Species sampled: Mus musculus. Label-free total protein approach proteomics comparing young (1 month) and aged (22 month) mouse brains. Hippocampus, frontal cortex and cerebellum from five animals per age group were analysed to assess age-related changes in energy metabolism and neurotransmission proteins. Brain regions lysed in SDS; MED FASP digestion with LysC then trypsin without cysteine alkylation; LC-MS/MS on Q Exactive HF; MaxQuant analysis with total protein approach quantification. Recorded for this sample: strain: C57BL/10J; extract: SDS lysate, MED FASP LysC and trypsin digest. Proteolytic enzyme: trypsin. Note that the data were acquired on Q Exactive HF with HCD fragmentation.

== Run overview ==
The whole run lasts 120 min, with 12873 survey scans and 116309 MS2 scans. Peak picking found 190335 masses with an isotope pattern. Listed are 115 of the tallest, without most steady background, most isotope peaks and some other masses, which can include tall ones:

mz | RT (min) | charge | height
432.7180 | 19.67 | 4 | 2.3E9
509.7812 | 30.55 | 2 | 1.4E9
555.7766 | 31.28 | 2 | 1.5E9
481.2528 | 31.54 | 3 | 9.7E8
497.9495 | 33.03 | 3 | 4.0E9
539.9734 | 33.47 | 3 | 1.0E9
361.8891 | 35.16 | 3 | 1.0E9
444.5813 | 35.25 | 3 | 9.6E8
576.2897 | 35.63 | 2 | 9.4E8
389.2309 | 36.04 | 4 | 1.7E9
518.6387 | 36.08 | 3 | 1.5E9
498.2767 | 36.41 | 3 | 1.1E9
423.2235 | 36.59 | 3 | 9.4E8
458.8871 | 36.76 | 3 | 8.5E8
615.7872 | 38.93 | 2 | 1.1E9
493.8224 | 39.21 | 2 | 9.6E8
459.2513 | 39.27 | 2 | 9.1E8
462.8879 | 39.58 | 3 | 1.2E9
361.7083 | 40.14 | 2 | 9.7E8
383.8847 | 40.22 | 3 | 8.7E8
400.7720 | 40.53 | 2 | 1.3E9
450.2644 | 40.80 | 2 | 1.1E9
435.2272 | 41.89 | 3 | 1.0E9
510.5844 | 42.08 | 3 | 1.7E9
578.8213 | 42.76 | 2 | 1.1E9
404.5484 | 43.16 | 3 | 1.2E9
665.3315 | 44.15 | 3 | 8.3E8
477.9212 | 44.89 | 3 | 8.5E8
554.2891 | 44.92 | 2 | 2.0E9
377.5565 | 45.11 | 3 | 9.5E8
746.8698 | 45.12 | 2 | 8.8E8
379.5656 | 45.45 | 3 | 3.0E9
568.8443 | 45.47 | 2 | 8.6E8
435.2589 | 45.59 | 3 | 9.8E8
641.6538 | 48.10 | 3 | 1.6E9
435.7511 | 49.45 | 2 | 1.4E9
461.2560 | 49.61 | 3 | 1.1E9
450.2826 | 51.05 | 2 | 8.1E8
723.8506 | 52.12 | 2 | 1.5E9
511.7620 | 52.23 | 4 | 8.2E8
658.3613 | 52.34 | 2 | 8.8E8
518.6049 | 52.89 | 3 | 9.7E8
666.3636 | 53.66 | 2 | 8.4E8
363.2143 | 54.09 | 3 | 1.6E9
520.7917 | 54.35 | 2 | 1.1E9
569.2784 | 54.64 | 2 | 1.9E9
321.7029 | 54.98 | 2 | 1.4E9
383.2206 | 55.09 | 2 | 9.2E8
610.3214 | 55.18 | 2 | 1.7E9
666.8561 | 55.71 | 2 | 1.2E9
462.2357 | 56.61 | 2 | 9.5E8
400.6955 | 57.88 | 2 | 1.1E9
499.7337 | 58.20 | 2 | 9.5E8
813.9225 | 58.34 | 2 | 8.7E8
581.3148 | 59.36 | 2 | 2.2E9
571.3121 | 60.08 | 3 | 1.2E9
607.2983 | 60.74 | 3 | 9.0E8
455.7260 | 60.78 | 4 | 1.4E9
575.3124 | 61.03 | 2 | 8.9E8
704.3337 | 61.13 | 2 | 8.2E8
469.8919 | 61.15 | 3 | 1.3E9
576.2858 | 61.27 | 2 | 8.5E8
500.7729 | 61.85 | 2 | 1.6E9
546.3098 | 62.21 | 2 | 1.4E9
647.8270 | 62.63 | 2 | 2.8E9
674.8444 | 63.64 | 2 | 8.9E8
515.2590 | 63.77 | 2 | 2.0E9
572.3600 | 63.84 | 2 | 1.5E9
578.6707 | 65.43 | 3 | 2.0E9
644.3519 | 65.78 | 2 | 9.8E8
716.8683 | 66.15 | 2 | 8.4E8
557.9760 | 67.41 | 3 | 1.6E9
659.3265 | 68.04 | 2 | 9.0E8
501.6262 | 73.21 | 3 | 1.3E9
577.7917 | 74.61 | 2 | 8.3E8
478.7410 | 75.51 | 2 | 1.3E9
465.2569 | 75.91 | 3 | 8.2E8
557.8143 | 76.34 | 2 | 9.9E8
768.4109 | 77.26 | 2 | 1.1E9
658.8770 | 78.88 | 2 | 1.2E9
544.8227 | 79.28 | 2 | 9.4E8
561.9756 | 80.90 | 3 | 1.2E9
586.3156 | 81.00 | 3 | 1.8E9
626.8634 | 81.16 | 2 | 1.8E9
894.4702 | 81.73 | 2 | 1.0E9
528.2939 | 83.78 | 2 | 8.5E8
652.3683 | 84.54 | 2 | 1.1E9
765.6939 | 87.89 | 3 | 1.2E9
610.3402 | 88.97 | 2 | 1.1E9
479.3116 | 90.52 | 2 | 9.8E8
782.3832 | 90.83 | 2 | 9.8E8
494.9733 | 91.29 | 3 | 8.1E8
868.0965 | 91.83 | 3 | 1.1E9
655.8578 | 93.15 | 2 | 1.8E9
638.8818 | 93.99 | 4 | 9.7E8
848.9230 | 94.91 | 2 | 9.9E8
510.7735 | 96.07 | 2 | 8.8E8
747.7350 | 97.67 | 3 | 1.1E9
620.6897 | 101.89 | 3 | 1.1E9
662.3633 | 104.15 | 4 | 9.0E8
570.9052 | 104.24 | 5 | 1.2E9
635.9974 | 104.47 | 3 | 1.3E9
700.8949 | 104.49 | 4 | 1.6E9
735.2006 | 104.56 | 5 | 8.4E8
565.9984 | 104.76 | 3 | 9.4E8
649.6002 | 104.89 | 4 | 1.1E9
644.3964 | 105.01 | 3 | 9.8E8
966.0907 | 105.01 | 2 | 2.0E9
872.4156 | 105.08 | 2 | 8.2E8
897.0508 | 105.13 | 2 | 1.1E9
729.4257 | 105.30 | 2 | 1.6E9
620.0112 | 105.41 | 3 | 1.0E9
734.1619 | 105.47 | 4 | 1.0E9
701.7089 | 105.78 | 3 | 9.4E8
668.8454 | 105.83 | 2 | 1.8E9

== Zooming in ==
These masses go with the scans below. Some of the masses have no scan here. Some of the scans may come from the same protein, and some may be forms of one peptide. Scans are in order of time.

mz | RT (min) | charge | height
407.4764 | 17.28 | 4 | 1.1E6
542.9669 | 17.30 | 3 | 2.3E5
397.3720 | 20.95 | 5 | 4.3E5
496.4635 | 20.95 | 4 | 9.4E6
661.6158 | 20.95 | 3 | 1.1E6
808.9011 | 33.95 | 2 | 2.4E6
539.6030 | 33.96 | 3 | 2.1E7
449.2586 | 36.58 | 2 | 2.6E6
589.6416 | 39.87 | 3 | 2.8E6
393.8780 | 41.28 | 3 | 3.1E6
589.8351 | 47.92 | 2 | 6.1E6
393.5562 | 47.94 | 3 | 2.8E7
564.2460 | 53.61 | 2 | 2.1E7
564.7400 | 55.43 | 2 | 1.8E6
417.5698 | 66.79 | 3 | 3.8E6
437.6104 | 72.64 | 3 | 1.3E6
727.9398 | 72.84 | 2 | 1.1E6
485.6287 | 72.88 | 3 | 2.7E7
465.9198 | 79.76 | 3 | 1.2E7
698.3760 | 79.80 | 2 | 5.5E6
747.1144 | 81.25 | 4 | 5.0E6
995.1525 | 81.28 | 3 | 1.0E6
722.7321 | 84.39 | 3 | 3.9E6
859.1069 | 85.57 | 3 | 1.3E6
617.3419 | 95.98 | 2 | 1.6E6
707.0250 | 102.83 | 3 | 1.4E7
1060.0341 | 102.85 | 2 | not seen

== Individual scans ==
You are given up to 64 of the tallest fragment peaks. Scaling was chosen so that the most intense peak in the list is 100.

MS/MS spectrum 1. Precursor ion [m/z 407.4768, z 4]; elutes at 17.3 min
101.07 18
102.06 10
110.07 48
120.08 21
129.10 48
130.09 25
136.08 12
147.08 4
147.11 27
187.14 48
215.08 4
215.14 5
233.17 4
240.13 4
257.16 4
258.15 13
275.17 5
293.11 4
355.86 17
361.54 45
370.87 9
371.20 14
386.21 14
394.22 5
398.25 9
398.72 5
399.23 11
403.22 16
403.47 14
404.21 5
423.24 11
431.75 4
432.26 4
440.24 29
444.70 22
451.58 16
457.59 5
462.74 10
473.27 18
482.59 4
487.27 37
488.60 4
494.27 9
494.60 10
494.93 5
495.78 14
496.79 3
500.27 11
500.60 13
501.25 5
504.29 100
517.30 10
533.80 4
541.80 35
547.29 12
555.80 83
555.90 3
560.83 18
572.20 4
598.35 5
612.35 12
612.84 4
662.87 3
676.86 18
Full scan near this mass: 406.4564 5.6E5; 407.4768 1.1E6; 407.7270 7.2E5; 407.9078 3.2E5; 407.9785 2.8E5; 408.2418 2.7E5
Hits: {"QRLRYQQHLEQK": "99%"}
From: WD repeat-containing protein 47 (Wdr47, Q8CGF6)
Interpreted peaks:
y1	147.11
y2	275.17
y3	404.21
y4	517.30
b3	398.25
b6 2+	423.24
b7 2+	487.27
b8 2+	555.80
b8 3+	370.87
b9 2+	612.35
b10 2+	676.86
b10 3+	451.58
b11 3+	494.27
y1-H2O	129.10
y1-NH3	130.09
y2-H2O	257.16
y2-NH3	258.15
y3-H2O	386.21
y10-H2O 2+	662.87
b8-NH3 2+	547.29
a1	101.07
prec-NH3 4+	403.22
immonium E	102.06
immonium H	110.07
immonium Y	136.08
prec-NH3 4+ isotope	403.47
b11 3+ isotope	494.60

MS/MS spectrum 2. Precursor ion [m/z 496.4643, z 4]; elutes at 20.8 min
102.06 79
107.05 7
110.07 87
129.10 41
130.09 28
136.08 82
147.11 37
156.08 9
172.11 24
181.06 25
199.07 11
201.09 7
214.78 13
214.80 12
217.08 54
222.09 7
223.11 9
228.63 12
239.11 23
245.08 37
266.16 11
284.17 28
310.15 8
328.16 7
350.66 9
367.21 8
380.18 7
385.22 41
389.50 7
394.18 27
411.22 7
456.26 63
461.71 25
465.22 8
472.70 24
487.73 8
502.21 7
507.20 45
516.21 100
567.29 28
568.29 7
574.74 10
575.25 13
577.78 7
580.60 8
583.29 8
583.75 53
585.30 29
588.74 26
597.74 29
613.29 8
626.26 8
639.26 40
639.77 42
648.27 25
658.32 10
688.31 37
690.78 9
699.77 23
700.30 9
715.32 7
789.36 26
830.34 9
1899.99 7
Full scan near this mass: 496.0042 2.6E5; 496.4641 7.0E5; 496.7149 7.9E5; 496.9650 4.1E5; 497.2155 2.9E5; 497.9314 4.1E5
Hits: {"DEYERHNSYTCEATHK": "99%"}
From: Immunoglobulin kappa constant (Igkc, P01837)
Interpreted peaks:
y1	147.11
y2	284.17
y3	385.22
y4	456.26
y4 2+	228.63
y5	585.30
y6	688.31
y7	789.36
b2	245.08
b6	830.34
b7 2+	472.70
b8 2+	516.21
b9 2+	597.74
b10 2+	648.27
b11 2+	699.77
y1-H2O	129.10
y1-NH3	130.09
y2-H2O	266.16
y3-H2O	367.21
y5-H2O	567.29
y12-NH3 2+	715.32
b8-H2O 2+	507.20
b9-H2O 2+	588.74
b10-H2O 2+	639.26
b11-H2O 2+	690.78
a2	217.08
internal-EA	201.09
internal-TH	239.11
internal-ATH	310.15
immonium E	102.06
immonium H	110.07
immonium Y	136.08

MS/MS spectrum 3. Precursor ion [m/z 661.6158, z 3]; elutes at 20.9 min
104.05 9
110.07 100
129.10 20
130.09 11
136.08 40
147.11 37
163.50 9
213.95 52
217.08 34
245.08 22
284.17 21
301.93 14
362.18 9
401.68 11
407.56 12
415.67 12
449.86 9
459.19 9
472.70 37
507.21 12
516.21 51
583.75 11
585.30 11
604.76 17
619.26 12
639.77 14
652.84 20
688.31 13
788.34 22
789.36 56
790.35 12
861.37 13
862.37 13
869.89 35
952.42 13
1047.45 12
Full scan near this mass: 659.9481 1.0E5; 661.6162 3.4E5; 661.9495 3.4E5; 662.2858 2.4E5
The same neutral mass as scan 2, at another charge and at about the same time. Recurring here: scan 2's b2, b7 2+, b8 2+, y1, y2, y5, y6 and y7.
Hits: {"DEYERHNSYTCEATHK": "99%"}
From: Immunoglobulin kappa constant (Igkc, P01837)
Interpreted peaks:
y1	147.11
y2	284.17
y5	585.30
y6	688.31
y7	789.36
y8	952.42
y13 2+	788.34
y14 2+	869.89
b2	245.08
b6 2+	415.67
b7 2+	472.70
b8 2+	516.21
y1-H2O	129.10
y1-NH3	130.09
y14-NH3 2+	861.37
b8-H2O 2+	507.21
a2	217.08
immonium H	110.07
immonium Y	136.08

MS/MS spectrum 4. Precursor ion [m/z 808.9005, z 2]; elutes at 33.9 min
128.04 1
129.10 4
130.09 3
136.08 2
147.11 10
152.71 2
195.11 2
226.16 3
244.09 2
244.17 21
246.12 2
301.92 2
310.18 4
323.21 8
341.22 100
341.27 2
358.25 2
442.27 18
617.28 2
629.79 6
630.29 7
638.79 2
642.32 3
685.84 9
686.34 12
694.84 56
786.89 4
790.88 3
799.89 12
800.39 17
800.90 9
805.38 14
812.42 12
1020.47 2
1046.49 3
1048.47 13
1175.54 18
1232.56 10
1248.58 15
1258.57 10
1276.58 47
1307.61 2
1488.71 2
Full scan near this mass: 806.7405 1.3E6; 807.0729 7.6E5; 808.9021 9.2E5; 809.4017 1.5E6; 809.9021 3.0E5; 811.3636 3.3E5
Hits: {"LDQREYPGSETPPK": "99%"}
From: Glutamate receptor 4 (Gria4, Q9Z2W8)
Interpreted peaks:
y1	147.11
y2	244.17
y3	341.22
y4	442.27
y8	812.42
y12 2+	694.84
b5	642.32
b6	805.38
b9	1046.49
b10	1175.54
b11	1276.58
b11 2+	638.79
y1-H2O	129.10
y1-NH3	130.09
y2-H2O	226.16
y3-H2O	323.21
y12-H2O 2+	685.84
y12-NH3 2+	686.34
b11-H2O	1258.57
b11-H2O 2+	629.79
a11	1248.58
prec-H2O 2+	799.89
prec-NH3 2+	800.39
internal-PP	195.11
immonium Y	136.08
b11-H2O 2+ isotope	630.29

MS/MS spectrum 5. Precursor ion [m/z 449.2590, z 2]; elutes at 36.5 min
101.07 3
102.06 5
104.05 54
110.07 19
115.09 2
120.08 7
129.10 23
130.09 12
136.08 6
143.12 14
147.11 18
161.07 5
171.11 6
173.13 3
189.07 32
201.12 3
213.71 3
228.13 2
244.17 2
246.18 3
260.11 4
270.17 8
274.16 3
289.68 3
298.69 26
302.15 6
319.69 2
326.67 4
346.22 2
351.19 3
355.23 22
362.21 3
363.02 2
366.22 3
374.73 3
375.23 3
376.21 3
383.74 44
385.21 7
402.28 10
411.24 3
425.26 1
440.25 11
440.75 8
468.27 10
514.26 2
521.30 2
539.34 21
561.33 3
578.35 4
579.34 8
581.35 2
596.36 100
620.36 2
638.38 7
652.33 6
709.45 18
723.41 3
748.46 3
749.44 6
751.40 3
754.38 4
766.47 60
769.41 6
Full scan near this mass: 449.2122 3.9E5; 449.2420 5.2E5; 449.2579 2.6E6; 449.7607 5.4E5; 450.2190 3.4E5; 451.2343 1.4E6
Hits: no reliable match

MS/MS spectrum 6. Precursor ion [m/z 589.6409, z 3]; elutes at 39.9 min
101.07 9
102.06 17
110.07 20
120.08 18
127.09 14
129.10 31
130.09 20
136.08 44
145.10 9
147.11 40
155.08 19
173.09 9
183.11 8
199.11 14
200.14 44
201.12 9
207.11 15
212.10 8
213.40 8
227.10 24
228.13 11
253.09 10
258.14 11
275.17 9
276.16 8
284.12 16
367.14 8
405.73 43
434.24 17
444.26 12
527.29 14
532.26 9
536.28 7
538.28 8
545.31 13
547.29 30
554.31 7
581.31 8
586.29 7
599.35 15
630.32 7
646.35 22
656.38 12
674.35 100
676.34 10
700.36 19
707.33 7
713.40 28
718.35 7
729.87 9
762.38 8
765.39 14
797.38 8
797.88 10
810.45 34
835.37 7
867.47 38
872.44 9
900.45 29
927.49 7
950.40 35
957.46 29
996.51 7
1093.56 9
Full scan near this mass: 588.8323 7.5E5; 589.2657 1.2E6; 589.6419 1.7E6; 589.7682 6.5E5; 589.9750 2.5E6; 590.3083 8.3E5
Hits: {"RSSITEPEGPGGPNIQK": "99%"}
From: Apoptosis-stimulating of p53 protein 1 (Ppp1r13b, Q62415)
Interpreted peaks:
y1	147.11
y2	275.17
y5	599.35
y6	656.38
y7	713.40
y8	810.45
y8 2+	405.73
y9	867.47
y9 2+	434.24
y10	996.51
y11	1093.56
y11 2+	547.29
y15 2+	762.38
b4	444.26
b5	545.31
b6	674.35
b8	900.45
b9	957.46
y1-H2O	129.10
y1-NH3	130.09
y2-NH3	258.14
y11-H2O 2+	538.28
y16-NH3 2+	797.38
b5-H2O	527.29
a6	646.35
internal-GP-CO	127.09
internal-GP	155.08
internal-SI-H2O	183.11
internal-EP-CO	199.11
internal-NI-CO	200.14
internal-SI	201.12
internal-PN	212.10
internal-EP	227.10
internal-NI	228.13
internal-PEG	284.12
internal-PGGPNI	536.28
immonium Q	101.07
immonium E	102.06
y16-NH3 2+ isotope	797.88

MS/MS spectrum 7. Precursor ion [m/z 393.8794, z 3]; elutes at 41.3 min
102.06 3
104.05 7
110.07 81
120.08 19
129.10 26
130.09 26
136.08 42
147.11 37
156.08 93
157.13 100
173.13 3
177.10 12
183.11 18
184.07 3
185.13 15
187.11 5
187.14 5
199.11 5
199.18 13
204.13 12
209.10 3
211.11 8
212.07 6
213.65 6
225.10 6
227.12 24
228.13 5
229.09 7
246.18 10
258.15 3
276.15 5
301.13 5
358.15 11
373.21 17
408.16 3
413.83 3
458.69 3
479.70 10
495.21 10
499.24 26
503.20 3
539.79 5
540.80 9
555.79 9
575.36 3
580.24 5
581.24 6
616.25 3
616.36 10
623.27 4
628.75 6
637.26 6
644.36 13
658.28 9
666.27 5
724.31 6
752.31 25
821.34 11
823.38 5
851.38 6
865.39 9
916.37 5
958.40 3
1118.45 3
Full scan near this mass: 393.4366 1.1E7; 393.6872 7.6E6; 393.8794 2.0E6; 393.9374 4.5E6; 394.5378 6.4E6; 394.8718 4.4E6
Hits: {"TLRVCAYPEK": "99%"}
From: WD repeat-containing protein 47 (Wdr47, Q8CGF6)
Interpreted peaks:
y1	147.11
y2	276.15
y3	373.21
y3 2+	187.11
y9 2+	539.79
b6	644.36
y1-H2O	129.10
y1-NH3	130.09
y2-H2O	258.15
a2	187.14
a6	616.36
immonium E	102.06
immonium Y	136.08

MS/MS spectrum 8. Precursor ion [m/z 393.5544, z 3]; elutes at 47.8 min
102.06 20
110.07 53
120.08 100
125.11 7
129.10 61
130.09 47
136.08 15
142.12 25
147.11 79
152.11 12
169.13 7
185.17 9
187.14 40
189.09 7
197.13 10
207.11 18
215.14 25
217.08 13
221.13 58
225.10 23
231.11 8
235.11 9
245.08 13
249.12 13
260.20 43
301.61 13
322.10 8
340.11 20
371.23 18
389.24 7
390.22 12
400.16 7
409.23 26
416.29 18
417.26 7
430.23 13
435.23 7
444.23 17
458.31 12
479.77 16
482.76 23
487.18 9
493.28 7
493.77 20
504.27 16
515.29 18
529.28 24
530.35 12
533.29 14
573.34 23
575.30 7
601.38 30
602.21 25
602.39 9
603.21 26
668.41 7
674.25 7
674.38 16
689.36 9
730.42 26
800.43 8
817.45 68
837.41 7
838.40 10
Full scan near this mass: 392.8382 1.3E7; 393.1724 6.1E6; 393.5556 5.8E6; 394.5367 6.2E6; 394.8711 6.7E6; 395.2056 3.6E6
Hits: {"LTFSEAIRNK": "90%"}
From: Glutamate receptor 4 (Gria4, Q9Z2W8)
Interpreted peaks:
y1	147.11
y3	417.26
y4	530.35
y5	601.38
y6	730.42
y7	817.45
y7 2+	409.23
y8 2+	482.76
y9 2+	533.29
b2	215.14
y1-H2O	129.10
y1-NH3	130.09
y7-NH3	800.43
b2-H2O	197.13
a2	187.14
immonium E	102.06
immonium F	120.08

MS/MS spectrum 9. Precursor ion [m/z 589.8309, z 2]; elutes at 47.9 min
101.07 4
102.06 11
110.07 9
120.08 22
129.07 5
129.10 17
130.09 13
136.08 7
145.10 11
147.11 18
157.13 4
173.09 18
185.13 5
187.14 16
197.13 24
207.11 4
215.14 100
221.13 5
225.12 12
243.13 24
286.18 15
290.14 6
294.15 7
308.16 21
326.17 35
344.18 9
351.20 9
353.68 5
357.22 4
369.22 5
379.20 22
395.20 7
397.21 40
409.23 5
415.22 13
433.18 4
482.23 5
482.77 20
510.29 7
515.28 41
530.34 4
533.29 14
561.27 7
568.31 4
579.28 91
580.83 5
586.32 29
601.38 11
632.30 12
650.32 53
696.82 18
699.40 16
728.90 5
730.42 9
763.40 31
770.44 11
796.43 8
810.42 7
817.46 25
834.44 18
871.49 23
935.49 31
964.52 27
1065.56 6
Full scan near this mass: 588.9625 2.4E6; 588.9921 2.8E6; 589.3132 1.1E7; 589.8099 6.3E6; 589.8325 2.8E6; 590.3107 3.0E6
Same neutral mass as scan 8, in a different charge state and at about the same time. Shared peaks include that scan's y1, y4, y5, y6, y7, y7 2+, y8 2+ and y9 2+.
Hits: {"LTFSEAIRNK": "99%"}
From: Glutamate receptor 4 (Gria4, Q9Z2W8)
Interpreted peaks:
y1	147.11
y4	530.34
y5	601.38
y6	730.42
y7	817.46
y7 2+	409.23
y8	964.52
y8 2+	482.77
y9	1065.56
y9 2+	533.29
b2	215.14
y1-H2O	129.10
y1-NH3	130.09
b2-H2O	197.13
a2	187.14
prec-H2O 2+	580.83
immonium E	102.06
immonium F	120.08
Probable second peptide in the scan: EITALAPSTM(+15.99)K (2+), giving b2 243.13, y2 294.15, b3 344.18, y3 395.20, b4 415.22, y4 482.23, y5 579.28, y6 650.32, y7 763.40, y8 834.44, y9 935.49

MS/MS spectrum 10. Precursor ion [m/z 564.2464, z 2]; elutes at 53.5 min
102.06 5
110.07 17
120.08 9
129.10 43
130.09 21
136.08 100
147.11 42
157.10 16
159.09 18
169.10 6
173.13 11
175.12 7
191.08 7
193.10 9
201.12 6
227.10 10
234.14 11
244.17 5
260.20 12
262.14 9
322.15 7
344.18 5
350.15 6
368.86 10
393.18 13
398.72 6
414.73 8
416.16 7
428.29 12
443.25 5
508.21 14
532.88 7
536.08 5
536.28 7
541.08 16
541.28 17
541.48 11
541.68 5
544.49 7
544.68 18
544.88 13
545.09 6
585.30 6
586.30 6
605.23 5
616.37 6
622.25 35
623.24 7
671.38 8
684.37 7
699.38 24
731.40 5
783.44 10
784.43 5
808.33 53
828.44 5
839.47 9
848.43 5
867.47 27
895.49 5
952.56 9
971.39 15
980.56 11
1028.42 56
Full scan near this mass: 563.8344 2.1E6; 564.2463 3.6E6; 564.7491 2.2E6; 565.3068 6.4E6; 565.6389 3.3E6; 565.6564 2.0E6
Hits: {"VGYWNDMDK": "99%"}
From: Glutamate receptor 4 (Gria4, Q9Z2W8)
Interpreted peaks:
y1	147.11
y2	262.14
y3	393.18
y4	508.21
y5	622.25
y6	808.33
y7	971.39
y8	1028.42
b2	157.10
y1-NH3	130.09
y5-NH3	605.23
a2	129.10
internal-YW-CO	322.15
internal-YW	350.15
internal-WND	416.16
immonium Y	136.08
immonium W	159.09
Probable second peptide in the scan: ERGGVSLPALK (2+), giving y2 260.20, y4 428.29, b6 586.30, b7 699.38, b9 867.47, b10 980.56

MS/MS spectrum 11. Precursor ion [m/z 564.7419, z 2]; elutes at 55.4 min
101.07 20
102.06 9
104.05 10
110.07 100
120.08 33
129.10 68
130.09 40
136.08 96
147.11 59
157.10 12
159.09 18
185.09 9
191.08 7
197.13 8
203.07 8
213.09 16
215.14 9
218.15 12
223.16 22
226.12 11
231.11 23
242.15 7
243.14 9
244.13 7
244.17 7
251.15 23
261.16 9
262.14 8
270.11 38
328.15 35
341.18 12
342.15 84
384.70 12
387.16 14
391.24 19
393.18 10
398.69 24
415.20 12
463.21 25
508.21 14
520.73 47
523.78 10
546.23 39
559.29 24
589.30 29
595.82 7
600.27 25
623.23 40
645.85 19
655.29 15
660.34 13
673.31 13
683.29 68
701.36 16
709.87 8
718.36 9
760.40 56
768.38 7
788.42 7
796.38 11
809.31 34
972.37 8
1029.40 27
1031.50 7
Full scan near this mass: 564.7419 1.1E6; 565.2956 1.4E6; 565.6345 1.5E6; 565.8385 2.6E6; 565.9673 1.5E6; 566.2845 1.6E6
Compared with scan 10, the neutral mass is about 0.99 Da heavier. Shared peaks include that scan's b2, y1, y2, y3 and y4. Moved by the same mass: scan 10's y5 to 623.23, y6 to 809.31, y7 to 972.37, y8 to 1029.40.
Hits: {"VGYWN(+0.98)DMDK": "90%"}
From: Glutamate receptor 4 (Gria4, Q9Z2W8)
Interpreted peaks:
y1	147.11
y2	262.14
y3	393.18
y4	508.21
y5	623.23
y6	809.31
y7	972.37
y8	1029.40
b2	157.10
y1-NH3	130.09
y2-H2O	244.13
a2	129.10
immonium M	104.05
immonium Y	136.08
immonium W	159.09

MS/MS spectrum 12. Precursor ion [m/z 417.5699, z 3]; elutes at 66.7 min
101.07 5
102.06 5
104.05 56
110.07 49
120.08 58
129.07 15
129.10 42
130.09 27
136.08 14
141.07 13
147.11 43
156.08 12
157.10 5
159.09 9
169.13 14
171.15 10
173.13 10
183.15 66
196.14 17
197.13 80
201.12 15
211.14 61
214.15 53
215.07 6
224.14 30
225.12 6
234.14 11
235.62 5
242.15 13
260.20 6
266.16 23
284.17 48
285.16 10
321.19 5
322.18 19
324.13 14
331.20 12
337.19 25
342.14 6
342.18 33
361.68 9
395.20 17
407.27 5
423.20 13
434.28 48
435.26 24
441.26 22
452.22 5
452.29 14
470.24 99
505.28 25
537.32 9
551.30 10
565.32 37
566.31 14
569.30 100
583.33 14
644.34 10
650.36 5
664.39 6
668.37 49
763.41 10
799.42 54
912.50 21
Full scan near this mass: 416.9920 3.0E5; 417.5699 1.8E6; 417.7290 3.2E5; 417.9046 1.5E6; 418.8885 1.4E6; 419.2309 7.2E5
Hits: {"QLPLMVVGEHK": "99%"}
From: WD repeat-containing protein 47 (Wdr47, Q8CGF6)
Interpreted peaks:
y1	147.11
y2	284.17
y4	470.24
y4 2+	235.62
y5	569.30
y5 2+	285.16
y6	668.37
y7	799.42
y8	912.50
y9 2+	505.28
y9 3+	337.19
b2	242.15
b4	452.29
b5	583.33
y1-H2O	129.10
y1-NH3	130.09
y2-H2O	266.16
y3-H2O	395.20
y4-H2O	452.22
y5-H2O	551.30
y6-H2O	650.36
b2-H2O	224.14
b2-NH3	225.12
b3-H2O	321.19
b3-NH3	322.18
b4-H2O	434.28
b4-NH3	435.26
b5-H2O	565.32
b6-H2O	664.39
a1	101.07
a2	214.15
internal-VG	157.10
internal-LP-CO	183.15
internal-LP	211.14
internal-GEH	324.13
internal-PLM	342.18
internal-VGEH	423.20
immonium E	102.06
immonium M	104.05
immonium H	110.07

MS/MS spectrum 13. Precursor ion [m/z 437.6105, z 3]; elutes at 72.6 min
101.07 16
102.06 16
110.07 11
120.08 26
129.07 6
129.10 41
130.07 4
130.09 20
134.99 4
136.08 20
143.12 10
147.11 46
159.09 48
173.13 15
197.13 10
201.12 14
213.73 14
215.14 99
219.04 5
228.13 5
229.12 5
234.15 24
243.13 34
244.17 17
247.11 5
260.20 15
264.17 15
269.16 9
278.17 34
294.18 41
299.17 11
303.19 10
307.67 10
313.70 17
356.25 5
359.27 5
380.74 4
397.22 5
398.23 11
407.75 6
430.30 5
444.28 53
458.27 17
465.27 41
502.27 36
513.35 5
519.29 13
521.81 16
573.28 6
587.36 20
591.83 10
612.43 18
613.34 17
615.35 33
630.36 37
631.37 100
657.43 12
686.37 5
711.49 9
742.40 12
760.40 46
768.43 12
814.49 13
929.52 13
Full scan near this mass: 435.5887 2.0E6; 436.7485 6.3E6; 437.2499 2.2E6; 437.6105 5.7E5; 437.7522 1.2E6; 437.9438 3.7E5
Hits: {"SLRTPVNLAVLK": "99%"}
From: Glutamate receptor 4 (Gria4, Q9Z2W8)
Interpreted peaks:
y1	147.11
y2	260.20
y3	359.27
y4	430.30
y6	657.43
b2	201.12
b4	458.27
b5 2+	278.17
b7	768.43
y1-H2O	129.10
y1-NH3	130.09
b5-H2O 2+	269.16
a2	173.13

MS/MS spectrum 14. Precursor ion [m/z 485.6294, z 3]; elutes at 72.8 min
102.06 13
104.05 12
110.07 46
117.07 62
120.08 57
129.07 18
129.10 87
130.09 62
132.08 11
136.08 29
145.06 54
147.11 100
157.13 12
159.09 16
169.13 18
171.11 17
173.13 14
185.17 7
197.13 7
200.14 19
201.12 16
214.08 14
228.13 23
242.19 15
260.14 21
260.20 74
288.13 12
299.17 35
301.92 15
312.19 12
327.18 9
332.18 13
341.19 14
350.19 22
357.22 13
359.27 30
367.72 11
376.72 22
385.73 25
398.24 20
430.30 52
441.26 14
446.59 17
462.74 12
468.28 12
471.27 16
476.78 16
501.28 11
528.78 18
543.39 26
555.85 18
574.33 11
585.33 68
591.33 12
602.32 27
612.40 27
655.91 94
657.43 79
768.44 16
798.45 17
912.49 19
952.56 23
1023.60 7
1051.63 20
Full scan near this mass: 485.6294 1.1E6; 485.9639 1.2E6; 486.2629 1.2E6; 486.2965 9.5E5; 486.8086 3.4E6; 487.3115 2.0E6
Relative to scan 13, the neutral mass is about 144.06 Da heavier. The peaks in common include scan 13's y1, y2, y3, y4 and y6. Moved by the same mass, divided by the ion's charge: scan 13's b4 to 602.32 (b6 here), b5 2+ to 350.19 (b7 2+ here), b7 to 912.49 (b9 here).
Hits: {"GSSLRTPVNLAVLK": "99%"}
From: Glutamate receptor 4 (Gria4, Q9Z2W8)
Interpreted peaks:
y1	147.11
y2	260.20
y3	359.27
y4	430.30
y5	543.39
y6	657.43
y10 2+	555.85
y11 2+	612.40
y12 2+	655.91
b2	145.06
b5	501.28
b6	602.32
b7 2+	350.19
b8	798.45
b9	912.49
y1-H2O	129.10
y1-NH3	130.09
y2-H2O	242.19
b3-H2O	214.08
b7-H2O 2+	341.19
a2	117.07
a6	574.33
internal-PV-CO	169.13
internal-AV	171.11
internal-SL-CO	173.13
internal-PV	197.13
internal-NL-CO	200.14
internal-SL	201.12
internal-NL	228.13
internal-NLA	299.17
internal-VNLA	398.24

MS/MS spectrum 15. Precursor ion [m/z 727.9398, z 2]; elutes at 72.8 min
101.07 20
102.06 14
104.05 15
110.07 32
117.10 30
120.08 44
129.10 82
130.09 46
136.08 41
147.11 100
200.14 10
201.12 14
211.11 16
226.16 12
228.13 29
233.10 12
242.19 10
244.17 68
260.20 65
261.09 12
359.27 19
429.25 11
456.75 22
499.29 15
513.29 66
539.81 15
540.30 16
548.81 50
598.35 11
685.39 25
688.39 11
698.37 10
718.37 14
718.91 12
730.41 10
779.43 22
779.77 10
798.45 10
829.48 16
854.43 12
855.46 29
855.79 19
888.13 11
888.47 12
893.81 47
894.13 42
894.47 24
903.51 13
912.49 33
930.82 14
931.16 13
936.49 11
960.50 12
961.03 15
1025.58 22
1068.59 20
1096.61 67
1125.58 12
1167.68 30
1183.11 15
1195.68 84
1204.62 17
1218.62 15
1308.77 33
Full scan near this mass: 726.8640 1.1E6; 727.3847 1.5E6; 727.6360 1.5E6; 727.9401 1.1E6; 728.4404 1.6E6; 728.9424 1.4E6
Same neutral mass as scan 14, at another charge and at about the same time. Recurring here: scan 14's b8, b9, y1, y2 and y3.
Hits: {"GSSLRTPVNLAVLK": "90%"}
From: Glutamate receptor 4 (Gria4, Q9Z2W8)
Interpreted peaks:
y1	147.11
y2	260.20
y3	359.27
b8	798.45
b9	912.49
b9 2+	456.75
b10	1025.58
b10 2+	513.29
b11	1096.61
b11 2+	548.81
b12	1195.68
b12 2+	598.35
b13	1308.77
y1-H2O	129.10
y1-NH3	130.09
y2-H2O	242.19
b11-H2O 2+	539.81
b11-NH3 2+	540.30
a12	1167.68
internal-NL-CO	200.14
internal-SL	201.12
internal-NL	228.13

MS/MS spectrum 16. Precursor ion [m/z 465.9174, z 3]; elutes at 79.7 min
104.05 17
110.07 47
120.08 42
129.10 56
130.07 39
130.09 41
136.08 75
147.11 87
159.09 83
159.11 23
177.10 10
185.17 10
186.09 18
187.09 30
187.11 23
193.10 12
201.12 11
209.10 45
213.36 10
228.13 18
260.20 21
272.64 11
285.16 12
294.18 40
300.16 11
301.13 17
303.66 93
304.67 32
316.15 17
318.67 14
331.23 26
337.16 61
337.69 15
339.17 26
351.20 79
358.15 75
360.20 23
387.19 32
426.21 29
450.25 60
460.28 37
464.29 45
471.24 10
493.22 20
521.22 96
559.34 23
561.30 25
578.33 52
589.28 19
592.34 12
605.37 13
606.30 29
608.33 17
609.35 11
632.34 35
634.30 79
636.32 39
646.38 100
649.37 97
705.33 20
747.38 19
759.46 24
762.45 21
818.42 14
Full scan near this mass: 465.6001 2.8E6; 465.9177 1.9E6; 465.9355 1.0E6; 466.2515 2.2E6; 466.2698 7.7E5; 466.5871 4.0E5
Hits: {"GYHYIIANLGFK": "90%"}
From: Glutamate receptor 4 (Gria4, Q9Z2W8)
Interpreted peaks:
y1	147.11
y2	294.18
y3	351.20
y4	464.29
y5	578.33
y6	649.37
y7	762.45
b3	358.15
b4	521.22
b5	634.30
b6	747.38
b7	818.42
y1-H2O	129.10
y1-NH3	130.09
y5-NH3	561.30
y6-NH3	632.34
a2	193.10
a4	493.22
a5	606.30
internal-AN	186.09
internal-NL	228.13
internal-NLG	285.16
internal-YH	301.13
immonium H	110.07
immonium F	120.08
immonium Y	136.08
Probable second peptide in the scan: AHQLWLSVEALK (3+), giving b2 209.10, y2 260.20, y3 331.23, b3 337.16, b4 450.25, y4 460.28, y5 559.34, b5 636.32, y6 646.38, y7 759.46

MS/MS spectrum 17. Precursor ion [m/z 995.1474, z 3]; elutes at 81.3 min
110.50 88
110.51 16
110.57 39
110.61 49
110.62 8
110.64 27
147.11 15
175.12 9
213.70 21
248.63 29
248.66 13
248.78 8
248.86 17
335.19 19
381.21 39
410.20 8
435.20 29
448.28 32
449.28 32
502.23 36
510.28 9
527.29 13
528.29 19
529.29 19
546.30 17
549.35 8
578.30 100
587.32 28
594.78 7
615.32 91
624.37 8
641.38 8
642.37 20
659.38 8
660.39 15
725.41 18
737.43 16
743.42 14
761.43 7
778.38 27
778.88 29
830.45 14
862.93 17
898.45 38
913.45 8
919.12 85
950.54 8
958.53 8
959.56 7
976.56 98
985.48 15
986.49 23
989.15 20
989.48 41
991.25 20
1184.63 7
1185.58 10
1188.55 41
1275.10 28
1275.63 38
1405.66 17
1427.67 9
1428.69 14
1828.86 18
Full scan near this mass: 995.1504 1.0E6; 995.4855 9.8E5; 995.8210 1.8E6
Hits: {"IDISRRGNAGDCLANPAAPWGQGIDMER": "60%"}
From: Glutamate receptor 4 (Gria4, Q9Z2W8), if the peptide is right
Interpreted peaks:
y1	175.12
y3	435.20
y10	1188.55
y10 2+	594.78
y13	1427.67
y17	1828.86
y26 3+	919.12
b11 2+	578.30
b15 2+	778.88
b17 2+	862.93
b18 2+	898.45
b25 2+	1275.10
prec-H2O 3+	989.15
prec-NH3 3+	989.48

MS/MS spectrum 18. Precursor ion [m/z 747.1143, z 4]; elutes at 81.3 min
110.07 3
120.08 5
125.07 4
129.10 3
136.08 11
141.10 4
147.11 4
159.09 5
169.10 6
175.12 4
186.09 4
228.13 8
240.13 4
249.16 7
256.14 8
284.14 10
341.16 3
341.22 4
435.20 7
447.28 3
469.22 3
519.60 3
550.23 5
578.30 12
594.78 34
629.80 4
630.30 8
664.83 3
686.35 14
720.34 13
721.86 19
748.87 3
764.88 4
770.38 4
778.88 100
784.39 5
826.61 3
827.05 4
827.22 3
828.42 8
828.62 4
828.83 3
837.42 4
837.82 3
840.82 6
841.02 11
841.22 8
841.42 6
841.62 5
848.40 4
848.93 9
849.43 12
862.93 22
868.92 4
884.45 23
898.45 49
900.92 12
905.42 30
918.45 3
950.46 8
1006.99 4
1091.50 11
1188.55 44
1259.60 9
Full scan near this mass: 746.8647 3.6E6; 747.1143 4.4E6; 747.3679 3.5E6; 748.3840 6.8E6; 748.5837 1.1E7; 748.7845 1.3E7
Hits: {"IDISRRGNAGDCLANPAAPWGQGIDMER picked at isotope +2": "99%"}
From: Glutamate receptor 4 (Gria4, Q9Z2W8)
Interpreted peaks:
y1	175.12
y3	435.20
y4	550.23
y6	720.34
y7	848.40
y8	905.42
y9	1091.50
y10	1188.55
y10 2+	594.78
y11	1259.60
y11 2+	630.30
b11 2+	578.30
b12 2+	629.80
b13 2+	686.35
b14 2+	721.86
b15 2+	778.88
b15 3+	519.60
b17 2+	862.93
b18 2+	898.45
b15-NH3 2+	770.38
internal-PA-CO	141.10
internal-PA	169.10
internal-NA	186.09
internal-PAA	240.13
internal-PW-CO	256.14
internal-PW	284.14
internal-PWG	341.16
internal-PWGQ	469.22
immonium W	159.09

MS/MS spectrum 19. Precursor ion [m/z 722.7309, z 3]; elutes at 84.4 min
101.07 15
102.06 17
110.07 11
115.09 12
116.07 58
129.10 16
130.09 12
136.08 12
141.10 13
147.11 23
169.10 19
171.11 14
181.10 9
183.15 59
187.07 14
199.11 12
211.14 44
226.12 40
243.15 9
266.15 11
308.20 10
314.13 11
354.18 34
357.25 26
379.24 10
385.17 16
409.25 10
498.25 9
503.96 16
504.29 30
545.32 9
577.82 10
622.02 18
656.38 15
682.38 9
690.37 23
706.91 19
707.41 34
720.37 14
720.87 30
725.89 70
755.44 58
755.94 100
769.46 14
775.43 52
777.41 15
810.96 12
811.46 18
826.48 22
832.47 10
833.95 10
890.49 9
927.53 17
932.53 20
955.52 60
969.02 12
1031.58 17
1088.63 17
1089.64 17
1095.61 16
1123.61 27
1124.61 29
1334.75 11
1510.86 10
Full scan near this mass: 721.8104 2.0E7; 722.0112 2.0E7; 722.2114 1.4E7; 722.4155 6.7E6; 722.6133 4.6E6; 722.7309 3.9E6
Hits: {"AVHTGTAIRQSSGLAVIASDLP picked at isotope +2": "60%"}
From: Glutamate receptor 4 (Gria4, Q9Z2W8), if the peptide is right
Interpreted peaks:
y1	116.07
b2	171.11
b14 2+	690.37
b15 2+	725.89
b16 2+	775.43
y2-H2O	211.14
b9-NH3	890.49
immonium Q	101.07
immonium H	110.07

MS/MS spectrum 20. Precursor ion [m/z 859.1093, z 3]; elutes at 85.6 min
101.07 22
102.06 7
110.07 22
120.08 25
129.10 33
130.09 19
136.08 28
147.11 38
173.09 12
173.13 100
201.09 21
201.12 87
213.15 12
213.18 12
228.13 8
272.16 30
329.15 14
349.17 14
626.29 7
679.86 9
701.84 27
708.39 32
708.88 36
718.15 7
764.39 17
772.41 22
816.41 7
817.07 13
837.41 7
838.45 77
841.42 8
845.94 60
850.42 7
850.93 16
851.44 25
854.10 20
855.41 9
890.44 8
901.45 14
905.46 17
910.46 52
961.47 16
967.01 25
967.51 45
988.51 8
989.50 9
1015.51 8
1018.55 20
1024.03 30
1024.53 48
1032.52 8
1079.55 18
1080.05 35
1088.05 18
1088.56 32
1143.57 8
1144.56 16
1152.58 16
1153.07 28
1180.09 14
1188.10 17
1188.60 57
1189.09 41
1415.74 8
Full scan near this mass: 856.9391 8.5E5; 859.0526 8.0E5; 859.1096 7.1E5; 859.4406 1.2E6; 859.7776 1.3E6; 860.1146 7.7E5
Hits: {"SLAEQNLEFQGPLEISRSNLSDK": "99%"}
From: Vacuolar protein sorting-associated protein 37C (Vps37c, Q8R105)
Interpreted peaks:
y1	147.11
y3	349.17
y12 2+	679.86
y13	1415.74
y13 2+	708.39
y14 2+	772.41
y15 2+	845.94
y16 2+	910.46
y17 2+	967.01
y18 2+	1024.03
y19 2+	1088.05
y20 2+	1152.58
y21 2+	1188.10
b2	201.12
b3	272.16
b9	1032.52
y1-H2O	129.10
y1-NH3	130.09
y16-H2O 2+	901.45
y18-NH3 2+	1015.51
y19-NH3 2+	1079.55
y20-H2O 2+	1143.57
a2	173.13
internal-AE-CO	173.09
internal-AE	201.09
internal-NL	228.13
internal-AEQ	329.15
immonium Q	101.07
immonium E	102.06
immonium F	120.08
y13 2+ isotope	708.88
y17 2+ isotope	967.51
y18 2+ isotope	1024.53
y19-NH3 2+ isotope	1080.05
y19 2+ isotope	1088.56
y20 2+ isotope	1153.07

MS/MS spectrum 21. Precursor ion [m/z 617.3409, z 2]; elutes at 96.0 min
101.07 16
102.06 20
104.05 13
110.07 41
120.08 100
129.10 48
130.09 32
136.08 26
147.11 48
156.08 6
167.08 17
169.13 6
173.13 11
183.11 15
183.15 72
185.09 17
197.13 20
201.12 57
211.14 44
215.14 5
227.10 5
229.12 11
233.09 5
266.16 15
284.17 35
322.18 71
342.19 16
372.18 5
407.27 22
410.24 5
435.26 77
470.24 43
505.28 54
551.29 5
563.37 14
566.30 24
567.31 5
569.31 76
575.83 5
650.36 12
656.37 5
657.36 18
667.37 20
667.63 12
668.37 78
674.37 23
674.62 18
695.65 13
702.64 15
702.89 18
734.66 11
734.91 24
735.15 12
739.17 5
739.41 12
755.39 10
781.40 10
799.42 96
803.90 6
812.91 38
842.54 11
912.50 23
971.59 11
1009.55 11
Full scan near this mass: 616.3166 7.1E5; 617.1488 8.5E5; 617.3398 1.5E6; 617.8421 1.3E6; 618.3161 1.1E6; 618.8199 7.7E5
Against scan 12, the neutral mass is about 17.02 Da lighter. Recurring here: that scan's y1, y2, y4, y5, y6, y7, y8 and y9 2+. Shifted by that mass: that scan's b4 to 435.26, b5 to 566.30.
Hits: {"(-17.03)-QLPLMVVGEHK": "99%"}
From: WD repeat-containing protein 47 (Wdr47, Q8CGF6)
Interpreted peaks:
y1	147.11
y2	284.17
y4	470.24
y5	569.31
y6	668.37
y7	799.42
y8	912.50
y9	1009.55
y9 2+	505.28
b3	322.18
b4	435.26
b5	566.30
y1-H2O	129.10
y1-NH3	130.09
y2-H2O	266.16
y5-H2O	551.29
y6-H2O	650.36
y7-H2O	781.40
a2	197.13
a4	407.27
internal-LP-CO	183.15
internal-LP	211.14
internal-PLM	342.19
immonium Q	101.07
immonium E	102.06
immonium M	104.05
immonium H	110.07

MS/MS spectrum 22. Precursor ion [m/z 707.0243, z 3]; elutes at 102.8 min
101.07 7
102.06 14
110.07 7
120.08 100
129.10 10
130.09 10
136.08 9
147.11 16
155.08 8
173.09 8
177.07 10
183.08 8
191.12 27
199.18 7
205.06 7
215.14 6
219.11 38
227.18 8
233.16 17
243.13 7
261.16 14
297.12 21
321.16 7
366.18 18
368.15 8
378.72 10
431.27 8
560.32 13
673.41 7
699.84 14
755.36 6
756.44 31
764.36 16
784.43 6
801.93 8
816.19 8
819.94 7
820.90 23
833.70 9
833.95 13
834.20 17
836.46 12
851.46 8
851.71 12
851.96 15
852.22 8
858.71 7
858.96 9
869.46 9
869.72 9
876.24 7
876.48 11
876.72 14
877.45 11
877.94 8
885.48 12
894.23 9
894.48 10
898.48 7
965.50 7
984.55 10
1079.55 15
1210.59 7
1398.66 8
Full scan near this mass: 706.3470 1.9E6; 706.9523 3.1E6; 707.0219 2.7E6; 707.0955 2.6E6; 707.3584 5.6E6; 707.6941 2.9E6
Hits: {"FAFLLESTMNEYIEQRK": "99%"}
From: Glutamate receptor 4 (Gria4, Q9Z2W8) (or a close relative)
Interpreted peaks:
y1	147.11
y3	431.27
y4	560.32
y5	673.41
y6	836.46
y7	965.50
y8	1079.55
y9	1210.59
y11	1398.66
y11 2+	699.84
y12 2+	764.36
y13 2+	820.90
y14 2+	877.45
b2	219.11
b3	366.18
y1-H2O	129.10
y1-NH3	130.09
y12-H2O 2+	755.36
a2	191.12
internal-LL-CO	199.18
internal-LE-CO	215.14
internal-LL	227.18
internal-FL-CO	233.16
internal-LE	243.13
internal-FL	261.16
immonium Q	101.07
immonium E	102.06
immonium F	120.08
immonium Y	136.08

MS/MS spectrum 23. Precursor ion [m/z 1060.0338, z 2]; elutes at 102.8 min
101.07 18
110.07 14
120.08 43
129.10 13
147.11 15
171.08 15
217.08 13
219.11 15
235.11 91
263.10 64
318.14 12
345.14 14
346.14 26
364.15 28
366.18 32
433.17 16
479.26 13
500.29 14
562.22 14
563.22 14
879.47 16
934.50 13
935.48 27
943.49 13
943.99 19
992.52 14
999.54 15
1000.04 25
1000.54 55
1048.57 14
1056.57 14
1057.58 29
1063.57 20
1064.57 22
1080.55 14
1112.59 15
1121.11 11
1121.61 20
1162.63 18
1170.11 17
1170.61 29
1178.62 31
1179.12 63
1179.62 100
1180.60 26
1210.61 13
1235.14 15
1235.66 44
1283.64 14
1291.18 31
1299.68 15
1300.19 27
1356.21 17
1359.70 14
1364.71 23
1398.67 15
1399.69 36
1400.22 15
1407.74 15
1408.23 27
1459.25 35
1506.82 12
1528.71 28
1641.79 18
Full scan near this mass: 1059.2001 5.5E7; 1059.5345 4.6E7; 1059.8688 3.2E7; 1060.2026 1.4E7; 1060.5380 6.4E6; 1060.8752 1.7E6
Same neutral mass as scan 22, in a different charge state and at about the same time. Recurring here: scan 22's b2, b3, y1, y9 and y11.
Hits: {"FAFLLESTMNEYIEQRK": "55%"}
From: Glutamate receptor 4 (Gria4, Q9Z2W8) (or a close relative), if the peptide is right
Interpreted peaks:
y1	147.11
y9	1210.61
y11	1398.67
b2	219.11
b3	366.18
b4	479.26
y1-H2O	129.10
immonium Q	101.07
immonium F	120.08

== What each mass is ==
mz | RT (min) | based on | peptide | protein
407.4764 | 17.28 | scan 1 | QRLRYQQHLEQK | Wdr47
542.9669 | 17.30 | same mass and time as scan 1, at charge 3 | QRLRYQQHLEQK | Wdr47
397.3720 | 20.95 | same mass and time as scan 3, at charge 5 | DEYERHNSYTCEATHK | Igkc
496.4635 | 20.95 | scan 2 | DEYERHNSYTCEATHK | Igkc
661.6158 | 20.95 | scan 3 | DEYERHNSYTCEATHK | Igkc
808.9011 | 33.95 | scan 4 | LDQREYPGSETPPK | Gria4
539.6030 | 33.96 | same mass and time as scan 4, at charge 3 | LDQREYPGSETPPK | Gria4
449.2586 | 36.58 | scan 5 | unknown | -
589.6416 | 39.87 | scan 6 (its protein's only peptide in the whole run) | RSSITEPEGPGGPNIQK | Ppp1r13b (rests on one peptide)
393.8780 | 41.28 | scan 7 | TLRVCAYPEK | Wdr47
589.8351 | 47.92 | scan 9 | LTFSEAIRNK | Gria4
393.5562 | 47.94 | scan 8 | LTFSEAIRNK | Gria4
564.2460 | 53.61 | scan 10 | VGYWNDMDK | Gria4
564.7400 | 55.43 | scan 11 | VGYWN(+0.98)DMDK | Gria4
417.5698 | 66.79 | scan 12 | QLPLMVVGEHK | Wdr47
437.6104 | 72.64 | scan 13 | SLRTPVNLAVLK | Gria4
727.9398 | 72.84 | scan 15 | GSSLRTPVNLAVLK | Gria4
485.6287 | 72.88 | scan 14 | GSSLRTPVNLAVLK | Gria4
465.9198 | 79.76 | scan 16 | GYHYIIANLGFK | Gria4
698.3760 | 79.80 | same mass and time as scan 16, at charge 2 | GYHYIIANLGFK | Gria4
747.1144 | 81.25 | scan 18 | IDISRRGNAGDCLANPAAPWGQGIDMER picked at isotope +2 | Gria4
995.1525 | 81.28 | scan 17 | IDISRRGNAGDCLANPAAPWGQGIDMER (uncertain) | Gria4, if the peptide is right
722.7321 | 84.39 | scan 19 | AVHTGTAIRQSSGLAVIASDLP picked at isotope +2 (uncertain) | Gria4, if the peptide is right
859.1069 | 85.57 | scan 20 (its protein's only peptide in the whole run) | SLAEQNLEFQGPLEISRSNLSDK | Vps37c (rests on one peptide)
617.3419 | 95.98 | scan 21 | (-17.03)-QLPLMVVGEHK | Wdr47
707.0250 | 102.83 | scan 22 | FAFLLESTMNEYIEQRK | Gria4 (or a close relative)
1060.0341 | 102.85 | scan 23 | FAFLLESTMNEYIEQRK (uncertain) | Gria4 (or a close relative), if the peptide is right

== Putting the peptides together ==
- Scans 1, 7, 12 and 21: 3 peptides of WD repeat-containing protein 47 (Wdr47, Q8CGF6). These scans cover residues 433-444, 630-639 and 879-889 of its 920 residues.
- Scans 4, 8, 9, 10, 11, 13, 14, 15, 16, 18 and 22: 8 peptides of Glutamate receptor 4 (Gria4, Q9Z2W8). These scans cover residues 234-245, 282-295, 320-347, 387-395, 722-738, 761-774 and 849-858 of its 902 residues. 1 of the peptides could also come from a close relative. Scans 17, 19 and 23 may belong here too.